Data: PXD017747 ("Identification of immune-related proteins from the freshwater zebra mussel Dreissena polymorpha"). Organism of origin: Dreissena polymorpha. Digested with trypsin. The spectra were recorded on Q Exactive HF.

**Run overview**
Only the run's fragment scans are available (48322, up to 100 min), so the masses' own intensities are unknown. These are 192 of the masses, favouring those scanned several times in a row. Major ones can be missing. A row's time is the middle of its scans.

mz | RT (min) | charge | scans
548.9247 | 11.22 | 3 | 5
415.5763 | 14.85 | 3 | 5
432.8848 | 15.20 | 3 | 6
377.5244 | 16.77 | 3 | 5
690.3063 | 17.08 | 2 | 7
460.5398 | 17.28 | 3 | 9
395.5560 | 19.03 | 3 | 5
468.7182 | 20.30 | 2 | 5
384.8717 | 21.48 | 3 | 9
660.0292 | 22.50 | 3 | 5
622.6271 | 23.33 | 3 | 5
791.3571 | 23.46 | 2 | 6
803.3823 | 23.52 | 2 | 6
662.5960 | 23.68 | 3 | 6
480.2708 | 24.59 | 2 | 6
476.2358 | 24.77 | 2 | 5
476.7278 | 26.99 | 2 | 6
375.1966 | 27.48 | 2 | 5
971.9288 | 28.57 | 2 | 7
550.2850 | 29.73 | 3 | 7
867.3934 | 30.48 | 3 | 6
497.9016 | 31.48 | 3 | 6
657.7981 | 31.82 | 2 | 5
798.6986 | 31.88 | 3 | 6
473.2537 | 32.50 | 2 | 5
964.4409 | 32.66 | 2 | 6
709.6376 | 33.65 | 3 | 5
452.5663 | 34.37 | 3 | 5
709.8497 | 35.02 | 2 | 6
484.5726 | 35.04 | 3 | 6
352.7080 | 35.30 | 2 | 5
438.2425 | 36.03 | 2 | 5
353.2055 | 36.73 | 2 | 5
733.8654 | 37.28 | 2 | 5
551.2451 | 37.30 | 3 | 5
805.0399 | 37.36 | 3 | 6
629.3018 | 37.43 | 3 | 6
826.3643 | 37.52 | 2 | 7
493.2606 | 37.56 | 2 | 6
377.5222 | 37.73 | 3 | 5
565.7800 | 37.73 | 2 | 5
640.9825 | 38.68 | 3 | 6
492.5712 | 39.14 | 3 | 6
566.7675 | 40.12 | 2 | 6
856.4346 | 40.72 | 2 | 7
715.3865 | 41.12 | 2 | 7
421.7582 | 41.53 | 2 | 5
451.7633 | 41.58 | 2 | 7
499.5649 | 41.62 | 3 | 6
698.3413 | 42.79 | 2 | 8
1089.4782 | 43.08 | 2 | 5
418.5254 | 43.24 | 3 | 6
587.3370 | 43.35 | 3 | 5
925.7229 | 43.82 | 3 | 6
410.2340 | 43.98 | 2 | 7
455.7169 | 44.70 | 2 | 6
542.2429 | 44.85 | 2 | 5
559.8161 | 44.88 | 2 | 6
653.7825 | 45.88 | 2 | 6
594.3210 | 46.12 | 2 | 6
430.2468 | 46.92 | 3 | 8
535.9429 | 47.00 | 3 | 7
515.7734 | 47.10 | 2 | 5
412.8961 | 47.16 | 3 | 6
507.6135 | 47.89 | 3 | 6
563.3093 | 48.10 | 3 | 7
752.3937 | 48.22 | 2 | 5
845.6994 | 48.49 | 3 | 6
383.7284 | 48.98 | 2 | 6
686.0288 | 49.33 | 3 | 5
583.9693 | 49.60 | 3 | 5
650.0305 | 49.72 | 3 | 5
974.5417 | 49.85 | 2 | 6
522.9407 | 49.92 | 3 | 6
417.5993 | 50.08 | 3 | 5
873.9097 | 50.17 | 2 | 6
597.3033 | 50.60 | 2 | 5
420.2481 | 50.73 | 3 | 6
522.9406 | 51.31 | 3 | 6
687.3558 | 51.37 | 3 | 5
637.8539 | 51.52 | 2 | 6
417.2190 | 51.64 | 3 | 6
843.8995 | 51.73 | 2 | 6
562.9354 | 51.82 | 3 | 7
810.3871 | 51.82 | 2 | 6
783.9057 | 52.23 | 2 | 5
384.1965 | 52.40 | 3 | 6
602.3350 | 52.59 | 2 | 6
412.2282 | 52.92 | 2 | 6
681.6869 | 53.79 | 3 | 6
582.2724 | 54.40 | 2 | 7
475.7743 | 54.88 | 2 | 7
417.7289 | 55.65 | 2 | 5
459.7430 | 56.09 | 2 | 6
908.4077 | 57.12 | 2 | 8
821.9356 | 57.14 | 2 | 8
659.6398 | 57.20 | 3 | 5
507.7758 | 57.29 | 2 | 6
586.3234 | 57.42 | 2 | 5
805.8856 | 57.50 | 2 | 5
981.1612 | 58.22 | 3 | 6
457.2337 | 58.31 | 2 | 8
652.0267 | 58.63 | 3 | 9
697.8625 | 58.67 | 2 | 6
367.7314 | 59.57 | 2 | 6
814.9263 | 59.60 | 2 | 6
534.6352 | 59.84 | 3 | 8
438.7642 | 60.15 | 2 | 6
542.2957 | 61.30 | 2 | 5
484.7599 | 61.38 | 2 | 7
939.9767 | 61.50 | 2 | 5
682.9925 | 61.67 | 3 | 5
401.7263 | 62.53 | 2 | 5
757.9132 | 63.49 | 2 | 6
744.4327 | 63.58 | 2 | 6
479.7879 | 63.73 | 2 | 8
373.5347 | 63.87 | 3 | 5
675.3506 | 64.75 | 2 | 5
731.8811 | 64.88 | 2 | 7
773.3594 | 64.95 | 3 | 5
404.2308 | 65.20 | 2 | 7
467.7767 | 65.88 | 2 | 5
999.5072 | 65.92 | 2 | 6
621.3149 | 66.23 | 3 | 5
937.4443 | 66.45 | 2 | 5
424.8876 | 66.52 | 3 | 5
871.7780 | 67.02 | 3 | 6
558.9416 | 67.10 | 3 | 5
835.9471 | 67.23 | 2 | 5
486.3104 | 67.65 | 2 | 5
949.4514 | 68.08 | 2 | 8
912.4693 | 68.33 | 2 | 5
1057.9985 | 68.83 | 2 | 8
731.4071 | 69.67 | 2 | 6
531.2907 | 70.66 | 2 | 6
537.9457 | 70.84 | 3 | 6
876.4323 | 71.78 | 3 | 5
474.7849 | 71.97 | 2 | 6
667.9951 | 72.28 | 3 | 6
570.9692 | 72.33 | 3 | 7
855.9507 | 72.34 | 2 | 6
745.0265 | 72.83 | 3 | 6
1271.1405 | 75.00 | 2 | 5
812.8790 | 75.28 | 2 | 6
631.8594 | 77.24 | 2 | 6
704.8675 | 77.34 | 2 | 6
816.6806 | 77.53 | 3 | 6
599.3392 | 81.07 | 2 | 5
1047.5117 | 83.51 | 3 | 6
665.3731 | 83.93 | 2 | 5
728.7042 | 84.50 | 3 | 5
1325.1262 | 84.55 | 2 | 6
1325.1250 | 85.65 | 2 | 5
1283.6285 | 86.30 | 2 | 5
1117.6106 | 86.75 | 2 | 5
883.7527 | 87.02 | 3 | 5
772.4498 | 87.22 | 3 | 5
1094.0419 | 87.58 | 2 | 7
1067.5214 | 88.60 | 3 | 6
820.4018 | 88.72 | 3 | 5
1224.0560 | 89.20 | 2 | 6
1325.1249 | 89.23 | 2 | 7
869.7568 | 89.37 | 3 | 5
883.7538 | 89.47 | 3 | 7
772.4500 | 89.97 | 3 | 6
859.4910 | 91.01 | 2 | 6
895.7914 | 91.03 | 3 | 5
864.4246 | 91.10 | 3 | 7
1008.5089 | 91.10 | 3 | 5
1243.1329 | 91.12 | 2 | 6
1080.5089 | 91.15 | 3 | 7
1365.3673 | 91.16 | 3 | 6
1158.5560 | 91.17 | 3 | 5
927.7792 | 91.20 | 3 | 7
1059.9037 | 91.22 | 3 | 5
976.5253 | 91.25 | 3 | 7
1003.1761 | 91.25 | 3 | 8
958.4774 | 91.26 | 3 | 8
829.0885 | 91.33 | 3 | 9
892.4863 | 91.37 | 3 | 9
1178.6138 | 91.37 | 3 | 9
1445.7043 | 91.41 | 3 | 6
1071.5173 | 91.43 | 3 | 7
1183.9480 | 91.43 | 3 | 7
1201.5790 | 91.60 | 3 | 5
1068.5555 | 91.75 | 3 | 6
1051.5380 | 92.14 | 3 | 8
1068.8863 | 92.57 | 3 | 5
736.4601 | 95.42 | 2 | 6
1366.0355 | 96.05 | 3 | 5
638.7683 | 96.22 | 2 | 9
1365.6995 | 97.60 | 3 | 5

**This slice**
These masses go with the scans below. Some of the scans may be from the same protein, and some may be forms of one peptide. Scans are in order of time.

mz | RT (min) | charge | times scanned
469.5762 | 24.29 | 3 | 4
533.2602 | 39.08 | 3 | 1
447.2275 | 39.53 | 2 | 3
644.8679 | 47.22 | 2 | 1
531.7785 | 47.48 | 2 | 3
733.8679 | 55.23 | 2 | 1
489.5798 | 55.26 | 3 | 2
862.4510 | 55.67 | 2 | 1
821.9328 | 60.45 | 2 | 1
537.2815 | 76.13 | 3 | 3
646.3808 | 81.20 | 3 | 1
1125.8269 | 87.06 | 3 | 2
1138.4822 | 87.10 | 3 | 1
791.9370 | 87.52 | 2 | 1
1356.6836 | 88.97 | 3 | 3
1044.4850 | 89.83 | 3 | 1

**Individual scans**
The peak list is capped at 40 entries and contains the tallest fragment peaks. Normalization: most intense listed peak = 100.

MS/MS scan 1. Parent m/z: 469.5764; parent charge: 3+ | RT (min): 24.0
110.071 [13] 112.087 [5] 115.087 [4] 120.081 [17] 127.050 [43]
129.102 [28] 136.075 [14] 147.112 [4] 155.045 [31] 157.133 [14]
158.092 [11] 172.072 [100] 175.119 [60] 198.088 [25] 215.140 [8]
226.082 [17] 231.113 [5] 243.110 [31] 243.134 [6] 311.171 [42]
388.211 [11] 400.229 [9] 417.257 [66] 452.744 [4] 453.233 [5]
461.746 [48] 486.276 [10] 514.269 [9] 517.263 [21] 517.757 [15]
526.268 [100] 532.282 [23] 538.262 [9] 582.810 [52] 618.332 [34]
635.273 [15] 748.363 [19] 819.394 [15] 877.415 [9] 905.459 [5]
Peptide: GNALEFSRN[+0.9840]GGKR (confident)
Source protein: Reelin (DPMN_131701, A0A9D4FR46)
Peak identities: 112.087 is imm(R-NH3) | 120.081 is imm(F) | 155.045 is b_2-NH3 | 158.092 is y_1-NH3 | 172.072 is b_2 | 175.119 is y_1 | 215.140 is internal-LE-CO | 226.082 is b_3-NH3 | 243.110 is b_3 | 243.134 is internal-LE | 388.211 is y_7²⁺ | 400.229 is y_4-NH3 | 417.257 is y_4 | 452.744 is y_8-H2O²⁺ | 453.233 is y_8-NH3²⁺ | 461.746 is y_8²⁺ | 517.263 is y_9-H2O²⁺ | 517.757 is y_9-NH3²⁺ | 526.268 is y_9²⁺ | 532.282 is y_5 | 582.810 is y_10²⁺ | 618.332 is y_11²⁺ | 905.459 is y_8-NH3

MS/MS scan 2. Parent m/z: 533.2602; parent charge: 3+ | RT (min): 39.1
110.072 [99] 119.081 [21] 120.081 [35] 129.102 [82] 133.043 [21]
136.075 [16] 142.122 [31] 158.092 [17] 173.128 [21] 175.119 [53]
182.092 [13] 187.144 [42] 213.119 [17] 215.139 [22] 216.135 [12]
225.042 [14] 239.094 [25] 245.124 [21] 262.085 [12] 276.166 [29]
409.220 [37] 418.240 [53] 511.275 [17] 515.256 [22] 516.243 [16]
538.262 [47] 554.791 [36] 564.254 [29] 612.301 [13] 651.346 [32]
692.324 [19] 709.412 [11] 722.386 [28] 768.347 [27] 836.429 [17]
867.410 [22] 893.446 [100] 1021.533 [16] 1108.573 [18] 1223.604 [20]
Peptide: ITC[+57.0215]N[+0.9840]SKGNALEFSR (confident)
Source protein: Reelin (DPMN_131701, A0A9D4FR46)
Peak identities: 120.081 is imm(F) | 133.043 is imm(C(cam)) | 158.092 is y_1-NH3 | 175.119 is y_1 | 187.144 is a_2 | 215.139 is b_2 | 216.135 is internal-SK | 245.124 is y_2-NH3 | 262.085 is internal-TC[+57.0215] | 409.220 is y_3 | 511.275 is y_9²⁺ | 538.262 is y_4 | 554.791 is y_10²⁺ | 612.301 is y_11²⁺ | 651.346 is y_5 | 692.324 is y_12²⁺ | 722.386 is y_6 | 836.429 is y_7 | 893.446 is y_8 | 1021.533 is y_9 | 1108.573 is y_10 | 1223.604 is y_11

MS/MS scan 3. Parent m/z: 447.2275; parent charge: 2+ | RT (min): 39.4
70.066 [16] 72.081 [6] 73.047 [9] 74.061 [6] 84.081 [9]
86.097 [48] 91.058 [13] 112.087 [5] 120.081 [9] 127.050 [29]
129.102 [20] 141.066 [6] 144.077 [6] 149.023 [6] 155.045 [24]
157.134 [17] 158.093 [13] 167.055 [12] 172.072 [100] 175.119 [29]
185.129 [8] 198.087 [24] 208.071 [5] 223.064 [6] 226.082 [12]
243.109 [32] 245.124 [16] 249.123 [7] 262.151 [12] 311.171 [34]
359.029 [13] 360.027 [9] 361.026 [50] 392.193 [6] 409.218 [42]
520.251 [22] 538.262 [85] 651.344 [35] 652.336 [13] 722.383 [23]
Relative to scan 1, this peptide measures about 513.27 Da lighter. The peaks in common include scan 1's b_2, b_3 and y_1.
Peptide: GNALEFSR (confident)
Source protein: Reelin (DPMN_131701, A0A9D4FR46)
Peak identities: 86.097 is imm(L/I) | 112.087 is imm(R-NH3) | 120.081 is imm(F) | 144.077 is a_2 | 155.045 is b_2-NH3 | 157.134 is internal-AL-CO | 158.093 is y_1-NH3 | 172.072 is b_2 | 175.119 is y_1 | 185.129 is internal-AL | 226.082 is b_3-NH3 | 243.109 is b_3 | 245.124 is y_2-NH3 | 262.151 is y_2 | 392.193 is y_3-NH3 | 409.218 is y_3 | 520.251 is y_4-H2O | 538.262 is y_4 | 651.344 is y_5 | 722.383 is y_6

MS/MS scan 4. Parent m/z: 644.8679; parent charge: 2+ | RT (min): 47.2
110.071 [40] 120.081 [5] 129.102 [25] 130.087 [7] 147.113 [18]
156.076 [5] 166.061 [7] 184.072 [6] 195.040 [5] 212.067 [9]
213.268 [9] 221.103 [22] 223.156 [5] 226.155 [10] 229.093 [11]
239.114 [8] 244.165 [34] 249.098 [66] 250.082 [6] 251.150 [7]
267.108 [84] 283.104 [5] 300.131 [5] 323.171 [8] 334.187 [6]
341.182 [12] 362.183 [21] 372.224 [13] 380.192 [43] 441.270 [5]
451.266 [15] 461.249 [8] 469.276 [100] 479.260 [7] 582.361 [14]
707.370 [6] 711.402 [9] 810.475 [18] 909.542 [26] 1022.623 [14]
Peptide: EHIVVELPPGAK (confident)
Source protein: Reelin (DPMN_131701, A0A9D4FR46)
Peak identities: 110.071 is imm(H) | 129.102 is y_1-H2O | 130.087 is y_1-NH3 | 147.113 is y_1 | 223.156 is internal-HI-CO | 239.114 is a_2 | 249.098 is b_2-H2O | 251.150 is internal-HI | 267.108 is b_2 | 323.171 is internal-PPGA | 362.183 is b_3-H2O | 372.224 is y_4 | 380.192 is b_3 | 441.270 is internal-IVVE | 451.266 is a_4 | 461.249 is b_4-H2O | 469.276 is y_5 | 479.260 is b_4 | 582.361 is y_6 | 707.370 is b_6 | 711.402 is y_7 | 810.475 is y_8 | 909.542 is y_9 | 1022.623 is y_10

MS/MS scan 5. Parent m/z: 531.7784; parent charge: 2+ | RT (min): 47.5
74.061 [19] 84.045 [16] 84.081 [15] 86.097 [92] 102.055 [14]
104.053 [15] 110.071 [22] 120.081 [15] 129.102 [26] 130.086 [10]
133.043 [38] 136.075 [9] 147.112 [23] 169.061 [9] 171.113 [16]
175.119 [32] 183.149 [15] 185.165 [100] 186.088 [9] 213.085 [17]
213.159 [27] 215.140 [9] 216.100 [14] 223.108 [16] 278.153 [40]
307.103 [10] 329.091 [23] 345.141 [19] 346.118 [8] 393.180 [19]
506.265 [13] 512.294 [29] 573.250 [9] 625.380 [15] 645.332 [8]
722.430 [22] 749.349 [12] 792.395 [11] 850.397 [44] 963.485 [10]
Peptide: VLTNELDMK (confident)
Source protein: C1q domain-containing protein (DPMN_190397, A0A9D4DU40)
Peak identities: 74.061 is imm(T) | 84.045 is imm(E-H2O) | 84.081 is imm(K-NH3) | 86.097 is imm(L/I) | 102.055 is imm(E) | 104.053 is imm(M) | 129.102 is y_1-H2O | 130.086 is y_1-NH3 | 147.112 is y_1 | 185.165 is a_2 | 213.159 is b_2 | 215.140 is internal-LT | 216.100 is internal-TN | 278.153 is y_2 | 345.141 is internal-TNE | 393.180 is y_3 | 506.265 is y_4 | 749.349 is y_6 | 850.397 is y_7 | 963.485 is y_8

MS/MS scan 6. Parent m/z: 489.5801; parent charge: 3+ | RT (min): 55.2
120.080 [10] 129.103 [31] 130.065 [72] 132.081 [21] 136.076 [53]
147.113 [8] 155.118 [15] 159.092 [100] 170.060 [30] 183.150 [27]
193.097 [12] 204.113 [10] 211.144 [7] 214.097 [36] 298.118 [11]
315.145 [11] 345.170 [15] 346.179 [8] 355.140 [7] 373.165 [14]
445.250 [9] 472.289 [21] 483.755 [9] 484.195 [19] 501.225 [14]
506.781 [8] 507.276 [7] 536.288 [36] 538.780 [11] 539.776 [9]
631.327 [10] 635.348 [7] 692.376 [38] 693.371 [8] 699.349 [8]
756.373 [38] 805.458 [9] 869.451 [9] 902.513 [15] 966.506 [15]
Peptide: WWQPLGYGGM[+15.9949]KK (confident)
Source protein: Reelin (DPMN_131701, A0A9D4FR46)
Peak identities: 129.103 is y_1-H2O | 136.076 is imm(Y) | 147.113 is y_1 | 159.092 is imm(W) | 183.150 is internal-PL-CO | 211.144 is internal-PL | 315.145 is internal-WQ | 345.170 is a_2 | 373.165 is b_2 | 472.289 is y_5-CH4SO | 483.755 is y_9²⁺ | 484.195 is b_3-NH3 | 501.225 is b_3 | 536.288 is y_5 | 635.348 is y_6-CH4SO | 692.376 is y_7-CH4SO | 699.349 is y_6 | 756.373 is y_7 | 805.458 is y_8-CH4SO | 869.451 is y_8 | 902.513 is y_9-CH4SO | 966.506 is y_9

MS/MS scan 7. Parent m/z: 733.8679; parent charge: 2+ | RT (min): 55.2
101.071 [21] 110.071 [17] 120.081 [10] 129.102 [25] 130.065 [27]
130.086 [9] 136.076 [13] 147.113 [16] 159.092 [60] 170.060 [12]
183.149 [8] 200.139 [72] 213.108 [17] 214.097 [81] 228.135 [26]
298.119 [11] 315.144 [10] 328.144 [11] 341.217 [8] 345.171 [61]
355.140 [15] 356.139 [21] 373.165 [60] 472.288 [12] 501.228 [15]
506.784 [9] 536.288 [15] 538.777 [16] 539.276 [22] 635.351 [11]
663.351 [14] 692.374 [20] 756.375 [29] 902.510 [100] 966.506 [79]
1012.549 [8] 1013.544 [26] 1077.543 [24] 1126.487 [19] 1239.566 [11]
The same neutral mass as scan 6, in a different charge state and at about the same time. Shared peaks include that scan's b_2, b_3, y_1, y_5, y_7 and y_9.
Peptide: WWQPLGYGGM[+15.9949]KK (fairly confident)
Source protein: Reelin (DPMN_131701, A0A9D4FR46)
Peak identities: 101.071 is imm(Q) | 129.102 is y_1-H2O | 130.086 is y_1-NH3 | 136.076 is imm(Y) | 147.113 is y_1 | 159.092 is imm(W) | 345.171 is a_2 | 373.165 is b_2 | 472.288 is y_5-CH4SO | 501.228 is b_3 | 536.288 is y_5 | 539.276 is y_10-NH3²⁺ | 635.351 is y_6-CH4SO | 692.374 is y_7-CH4SO | 756.375 is y_7 | 902.510 is y_9-CH4SO | 966.506 is y_9 | 1077.543 is y_10-NH3

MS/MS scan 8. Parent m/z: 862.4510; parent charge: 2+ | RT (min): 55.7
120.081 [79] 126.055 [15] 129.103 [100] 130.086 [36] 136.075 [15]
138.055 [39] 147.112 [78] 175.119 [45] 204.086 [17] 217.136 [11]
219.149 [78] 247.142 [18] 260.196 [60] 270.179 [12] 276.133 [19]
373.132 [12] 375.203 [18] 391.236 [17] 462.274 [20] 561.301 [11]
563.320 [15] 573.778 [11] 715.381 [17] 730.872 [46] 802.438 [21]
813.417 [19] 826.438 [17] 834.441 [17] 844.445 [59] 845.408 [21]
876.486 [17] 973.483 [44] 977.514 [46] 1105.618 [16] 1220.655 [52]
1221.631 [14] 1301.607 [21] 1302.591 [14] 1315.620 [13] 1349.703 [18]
Peptide: VFQEDKTELATAMIK (confident)
Source protein: C1q domain-containing protein (DPMN_190397, A0A9D4DU40)
Peak identities: 120.081 is imm(F) | 129.103 is y_1-H2O | 130.086 is y_1-NH3 | 147.112 is y_1 | 219.149 is a_2 | 247.142 is b_2 | 260.196 is y_2 | 276.133 is internal-FQ | 373.132 is internal-QED | 375.203 is b_3 | 391.236 is y_3 | 462.274 is y_4 | 563.320 is y_5 | 730.872 is y_13-NH3²⁺ | 876.486 is y_8 | 1105.618 is y_10 | 1220.655 is y_11 | 1349.703 is y_12

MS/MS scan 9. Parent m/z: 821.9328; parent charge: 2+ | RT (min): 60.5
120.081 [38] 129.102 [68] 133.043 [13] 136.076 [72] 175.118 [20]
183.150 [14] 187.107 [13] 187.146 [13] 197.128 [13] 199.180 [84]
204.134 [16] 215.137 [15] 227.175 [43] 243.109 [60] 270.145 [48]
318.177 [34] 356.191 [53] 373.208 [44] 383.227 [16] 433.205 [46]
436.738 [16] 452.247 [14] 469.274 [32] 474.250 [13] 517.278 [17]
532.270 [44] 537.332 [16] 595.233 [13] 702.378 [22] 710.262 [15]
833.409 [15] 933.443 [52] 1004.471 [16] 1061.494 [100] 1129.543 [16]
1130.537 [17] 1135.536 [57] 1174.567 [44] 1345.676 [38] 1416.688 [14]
Peptide: ILGGQLGAGC[+71.0371]GLVDNGK (leaning)
Source protein: Reelin (DPMN_131701, A0A9D4FR46), if the peptide is right
Peak identities: 129.102 is y_1-H2O | 187.107 is y_2-NH3 | 199.180 is a_2 | 204.134 is y_2 | 227.175 is b_2 | 243.109 is internal-GGQ | 318.177 is y_3 | 356.191 is internal-LGGQ | 433.205 is y_4 | 452.247 is b_5-NH3 | 469.274 is b_5 | 532.270 is y_5 | 702.378 is y_7 | 933.443 is y_9 | 1004.471 is y_10 | 1061.494 is y_11 | 1174.567 is y_12 | 1416.688 is y_15

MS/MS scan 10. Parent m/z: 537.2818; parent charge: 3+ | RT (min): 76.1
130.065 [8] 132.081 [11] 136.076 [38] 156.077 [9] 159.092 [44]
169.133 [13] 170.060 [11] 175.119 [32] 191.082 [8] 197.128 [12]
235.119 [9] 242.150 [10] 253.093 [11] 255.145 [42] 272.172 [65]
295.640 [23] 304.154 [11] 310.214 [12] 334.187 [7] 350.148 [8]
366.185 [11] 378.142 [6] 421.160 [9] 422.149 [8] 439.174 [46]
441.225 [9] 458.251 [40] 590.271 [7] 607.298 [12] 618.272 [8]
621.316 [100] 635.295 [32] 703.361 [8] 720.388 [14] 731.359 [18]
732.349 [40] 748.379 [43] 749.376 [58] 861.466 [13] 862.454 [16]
Peptide: WDHPVLLQYWPR (confident)
Source protein: Reelin (DPMN_131701, A0A9D4FR46)
Peak identities: 136.076 is imm(Y) | 159.092 is imm(W) | 169.133 is internal-PV-CO | 175.119 is y_1 | 197.128 is internal-PV | 235.119 is internal-HP | 242.150 is internal-LQ | 253.093 is internal-DH | 255.145 is y_2-NH3 | 272.172 is y_2 | 310.214 is internal-PVL | 334.187 is internal-HPV | 350.148 is internal-YW | 421.160 is b_3-H2O | 439.174 is b_3 | 441.225 is y_3-NH3 | 458.251 is y_3 | 607.298 is a_5 | 621.316 is y_4 | 635.295 is b_5 | 720.388 is a_6 | 732.349 is y_5-NH3 | 748.379 is b_6 | 749.376 is y_5 | 861.466 is b_7 | 862.454 is y_6

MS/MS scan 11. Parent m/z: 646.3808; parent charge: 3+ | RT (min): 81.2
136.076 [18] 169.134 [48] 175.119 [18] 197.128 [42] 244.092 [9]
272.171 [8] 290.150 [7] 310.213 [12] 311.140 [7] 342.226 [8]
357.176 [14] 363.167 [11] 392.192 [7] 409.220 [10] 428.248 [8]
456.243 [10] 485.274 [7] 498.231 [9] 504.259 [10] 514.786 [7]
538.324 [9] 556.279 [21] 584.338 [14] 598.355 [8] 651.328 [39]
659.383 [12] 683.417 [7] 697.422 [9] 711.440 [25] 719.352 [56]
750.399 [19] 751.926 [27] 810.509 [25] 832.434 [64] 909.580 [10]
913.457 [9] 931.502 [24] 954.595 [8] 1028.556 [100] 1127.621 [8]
Peptide: ILKDQLVVPVIYFYAR (confident)
Source protein: C1q domain-containing protein (DPMN_190397, A0A9D4DU40)
Peak identities: 136.076 is imm(Y) | 169.134 is b_3-H2O²⁺ | 175.119 is y_1 | 197.128 is internal-VP | 244.092 is internal-DQ | 310.213 is internal-PVI | 311.140 is internal-YF | 357.176 is internal-DQL | 392.192 is y_3-NH3 | 409.220 is y_3 | 456.243 is internal-DQLV | 485.274 is internal-LKDQ | 514.786 is y_8²⁺ | 598.355 is b_5 | 711.440 is b_6 | 719.352 is y_5 | 810.509 is b_7 | 832.434 is y_6 | 909.580 is b_8 | 931.502 is y_7 | 1028.556 is y_8 | 1127.621 is y_9

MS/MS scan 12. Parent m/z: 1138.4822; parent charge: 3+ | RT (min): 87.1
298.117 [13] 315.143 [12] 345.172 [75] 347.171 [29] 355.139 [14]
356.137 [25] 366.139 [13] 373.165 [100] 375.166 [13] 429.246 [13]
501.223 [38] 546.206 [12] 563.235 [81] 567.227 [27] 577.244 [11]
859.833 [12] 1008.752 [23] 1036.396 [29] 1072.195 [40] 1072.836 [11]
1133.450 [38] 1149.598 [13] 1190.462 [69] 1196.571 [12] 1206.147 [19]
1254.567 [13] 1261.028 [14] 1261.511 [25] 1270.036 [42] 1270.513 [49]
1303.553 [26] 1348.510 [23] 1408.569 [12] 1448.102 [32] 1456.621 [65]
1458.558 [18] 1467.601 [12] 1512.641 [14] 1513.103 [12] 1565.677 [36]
Peptide: WWQPGGYPYNFALDDVYIGPPC[+57.0215]TDNC[+57.0215]NR and a potassium ion in place of a proton (+37.956 Da), position not fixed by the fragments (tentative)
Source protein: Reelin (DPMN_131701, A0A9D4FR46), if the peptide is right
Peak identities: 315.143 is internal-WQ | 345.172 is a_2 | 373.165 is b_2 | 375.166 is internal-PYN | 501.223 is b_3 | 546.206 is y_4-NH3 | 563.235 is y_4 | 567.227 is y_9²⁺ | 859.833 is y_14²⁺ | 1036.396 is y_8 | 1133.450 is y_9 | 1190.462 is y_10 | 1261.028 is y_21-H2O²⁺ | 1261.511 is y_21-NH3²⁺ | 1270.036 is y_21²⁺ | 1303.553 is y_11 | 1408.569 is y_24²⁺ | 1448.102 is y_25-H2O²⁺ | 1512.641 is y_26-NH3²⁺ | 1565.677 is y_13

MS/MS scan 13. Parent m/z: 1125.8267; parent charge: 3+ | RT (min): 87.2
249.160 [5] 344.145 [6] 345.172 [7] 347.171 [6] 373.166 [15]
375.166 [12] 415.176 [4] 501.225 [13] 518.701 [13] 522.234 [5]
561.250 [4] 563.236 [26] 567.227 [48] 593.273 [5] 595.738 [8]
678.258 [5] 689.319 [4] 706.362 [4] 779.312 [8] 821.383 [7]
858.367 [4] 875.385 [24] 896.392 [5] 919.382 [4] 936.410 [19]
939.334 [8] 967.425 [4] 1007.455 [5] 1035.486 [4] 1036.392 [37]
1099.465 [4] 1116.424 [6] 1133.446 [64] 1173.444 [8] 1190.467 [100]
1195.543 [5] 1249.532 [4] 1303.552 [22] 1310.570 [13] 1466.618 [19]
Peptide: WWQPGGYPYNFALDDVYIGPPC[+57.0215]TDNC[+57.0215]NR (fairly confident)
Source protein: Reelin (DPMN_131701, A0A9D4FR46)
Peak identities: 344.145 is internal-LDD | 345.172 is a_2 | 373.166 is b_2 | 375.166 is internal-PYN | 501.225 is b_3 | 518.701 is y_8²⁺ | 522.234 is internal-PYNF | 563.236 is y_4 | 567.227 is y_9²⁺ | 593.273 is internal-PYNFA | 595.738 is y_10²⁺ | 678.258 is y_5 | 779.312 is y_6 | 875.385 is b_7 | 939.334 is y_7 | 1036.392 is y_8 | 1116.424 is y_9-NH3 | 1133.446 is y_9 | 1173.444 is y_10-NH3 | 1190.467 is y_10 | 1249.532 is b_10 | 1303.552 is y_11 | 1466.618 is y_12

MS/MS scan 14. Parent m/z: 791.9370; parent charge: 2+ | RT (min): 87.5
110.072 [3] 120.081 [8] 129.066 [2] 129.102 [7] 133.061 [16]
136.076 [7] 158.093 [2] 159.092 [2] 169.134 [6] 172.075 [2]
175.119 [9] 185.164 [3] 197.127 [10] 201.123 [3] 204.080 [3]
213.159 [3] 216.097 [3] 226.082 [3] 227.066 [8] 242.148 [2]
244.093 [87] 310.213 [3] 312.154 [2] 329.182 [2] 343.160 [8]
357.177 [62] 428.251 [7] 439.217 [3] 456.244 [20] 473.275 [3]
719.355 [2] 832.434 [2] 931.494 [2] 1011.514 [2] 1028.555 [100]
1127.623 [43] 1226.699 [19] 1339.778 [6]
Against scan 11, this peptide measures about 354.26 Da lighter. The peaks in common include that scan's y_1, y_5, y_6, y_7, y_8 and y_9. Shifted by that mass: scan 11's b_5 to 244.093 (b_2 here), b_6 to 357.177 (b_3 here), b_7 to 456.244 (b_4 here).
Peptide: DQLVVPVIYFYAR (confident)
Source protein: C1q domain-containing protein (DPMN_190397, A0A9D4DU40)
Peak identities: 120.081 is imm(F) | 136.076 is imm(Y) | 158.093 is y_1-NH3 | 169.134 is internal-VP-CO | 175.119 is y_1 | 185.164 is internal-LV-CO | 197.127 is internal-VP | 213.159 is internal-LV | 216.097 is a_2 | 226.082 is b_2-H2O | 227.066 is b_2-NH3 | 242.148 is internal-QL | 244.093 is b_2 | 310.213 is internal-PVI | 329.182 is a_3 | 357.177 is b_3 | 428.251 is a_4 | 439.217 is b_4-NH3 | 456.244 is b_4 | 473.275 is internal-PVIY | 719.355 is y_5 | 832.434 is y_6 | 931.494 is y_7 | 1028.555 is y_8 | 1127.623 is y_9 | 1226.699 is y_10 | 1339.778 is y_11

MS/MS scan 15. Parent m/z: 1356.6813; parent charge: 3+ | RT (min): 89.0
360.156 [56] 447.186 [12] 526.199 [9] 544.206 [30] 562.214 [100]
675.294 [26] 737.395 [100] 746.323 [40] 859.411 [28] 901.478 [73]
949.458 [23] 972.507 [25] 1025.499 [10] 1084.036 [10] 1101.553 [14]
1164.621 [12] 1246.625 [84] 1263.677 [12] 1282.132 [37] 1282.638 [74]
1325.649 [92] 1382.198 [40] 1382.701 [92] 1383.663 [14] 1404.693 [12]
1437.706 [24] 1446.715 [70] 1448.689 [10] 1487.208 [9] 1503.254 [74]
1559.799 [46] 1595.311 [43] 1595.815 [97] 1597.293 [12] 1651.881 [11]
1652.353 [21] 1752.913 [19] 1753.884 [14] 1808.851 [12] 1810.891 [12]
Peptide: no peptide assigned

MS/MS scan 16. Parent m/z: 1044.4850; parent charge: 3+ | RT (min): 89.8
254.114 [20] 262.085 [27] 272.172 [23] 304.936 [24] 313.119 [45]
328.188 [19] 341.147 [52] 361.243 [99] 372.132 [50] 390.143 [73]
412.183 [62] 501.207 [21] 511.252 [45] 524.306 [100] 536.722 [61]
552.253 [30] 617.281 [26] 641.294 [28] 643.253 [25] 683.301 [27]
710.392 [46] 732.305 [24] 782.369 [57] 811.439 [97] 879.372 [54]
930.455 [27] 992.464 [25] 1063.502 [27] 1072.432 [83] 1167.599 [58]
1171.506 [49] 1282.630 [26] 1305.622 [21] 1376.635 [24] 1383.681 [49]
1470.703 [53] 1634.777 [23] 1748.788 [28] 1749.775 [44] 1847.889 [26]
Peptide: C[+57.0215]TQPSSPNEAVIVDYSTDNEITWYTLK (confident)
Source protein: Reelin (DPMN_131701, A0A9D4FR46)
Peak identities: 262.085 is b_2 | 328.188 is internal-IVD | 341.147 is internal-PNE | 361.243 is y_3 | 372.132 is b_3-H2O | 390.143 is b_3 | 412.183 is internal-PNEA | 511.252 is internal-PNEAV | 524.306 is y_4 | 643.253 is b_6-H2O | 710.392 is y_5 | 811.439 is y_6 | 1072.432 is b_10 | 1167.599 is y_9 | 1171.506 is b_11 | 1282.630 is y_10 | 1383.681 is b_13 | 1470.703 is y_12 | 1748.788 is b_16 | 1847.889 is y_15

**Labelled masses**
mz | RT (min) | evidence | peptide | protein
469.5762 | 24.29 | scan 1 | GNALEFSRN[+0.9840]GGKR | Reelin (A0A9D4FR46)
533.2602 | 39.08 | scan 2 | ITC[+57.0215]N[+0.9840]SKGNALEFSR | Reelin (A0A9D4FR46)
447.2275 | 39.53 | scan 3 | GNALEFSR | Reelin (A0A9D4FR46)
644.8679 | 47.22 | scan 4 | EHIVVELPPGAK | Reelin (A0A9D4FR46)
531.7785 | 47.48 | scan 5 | VLTNELDMK | C1q domain-containing protein (A0A9D4DU40)
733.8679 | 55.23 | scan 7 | WWQPLGYGGM[+15.9949]KK | Reelin (A0A9D4FR46)
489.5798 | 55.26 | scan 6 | WWQPLGYGGM[+15.9949]KK | Reelin (A0A9D4FR46)
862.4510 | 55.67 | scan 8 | VFQEDKTELATAMIK | C1q domain-containing protein (A0A9D4DU40)
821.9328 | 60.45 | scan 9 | ILGGQLGAGC[+71.0371]GLVDNGK (uncertain) | Reelin (A0A9D4FR46), if the peptide is right
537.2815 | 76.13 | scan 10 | WDHPVLLQYWPR | Reelin (A0A9D4FR46)
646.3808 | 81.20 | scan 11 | ILKDQLVVPVIYFYAR | C1q domain-containing protein (A0A9D4DU40)
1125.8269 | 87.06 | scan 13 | WWQPGGYPYNFALDDVYIGPPC[+57.0215]TDNC[+57.0215]NR | Reelin (A0A9D4FR46)
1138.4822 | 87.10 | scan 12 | WWQPGGYPYNFALDDVYIGPPC[+57.0215]TDNC[+57.0215]NR with a potassium ion in place of a proton (+37.956 Da); the site is not settled (only a guess) | Reelin (A0A9D4FR46), if the peptide is right
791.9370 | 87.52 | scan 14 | DQLVVPVIYFYAR | C1q domain-containing protein (A0A9D4DU40)
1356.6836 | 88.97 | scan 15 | no label | -
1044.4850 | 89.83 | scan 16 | C[+57.0215]TQPSSPNEAVIVDYSTDNEITWYTLK | Reelin (A0A9D4FR46)

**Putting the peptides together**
- Scans 1, 2, 3, 4, 6, 7, 10, 13 and 16: 8 peptides of Reelin (DPMN_131701, A0A9D4FR46). These scans cover residues 121-132, 188-215, 318-344, 356-367, 375-386 and 430-448 of its 2271 residues. Scans 9 and 12 may belong here too.
- Scans 5, 8, 11 and 14: 4 peptides of C1q domain-containing protein (DPMN_190397, A0A9D4DU40). These scans cover residues 41-49, 68-82 and 129-144 of its 266 residues.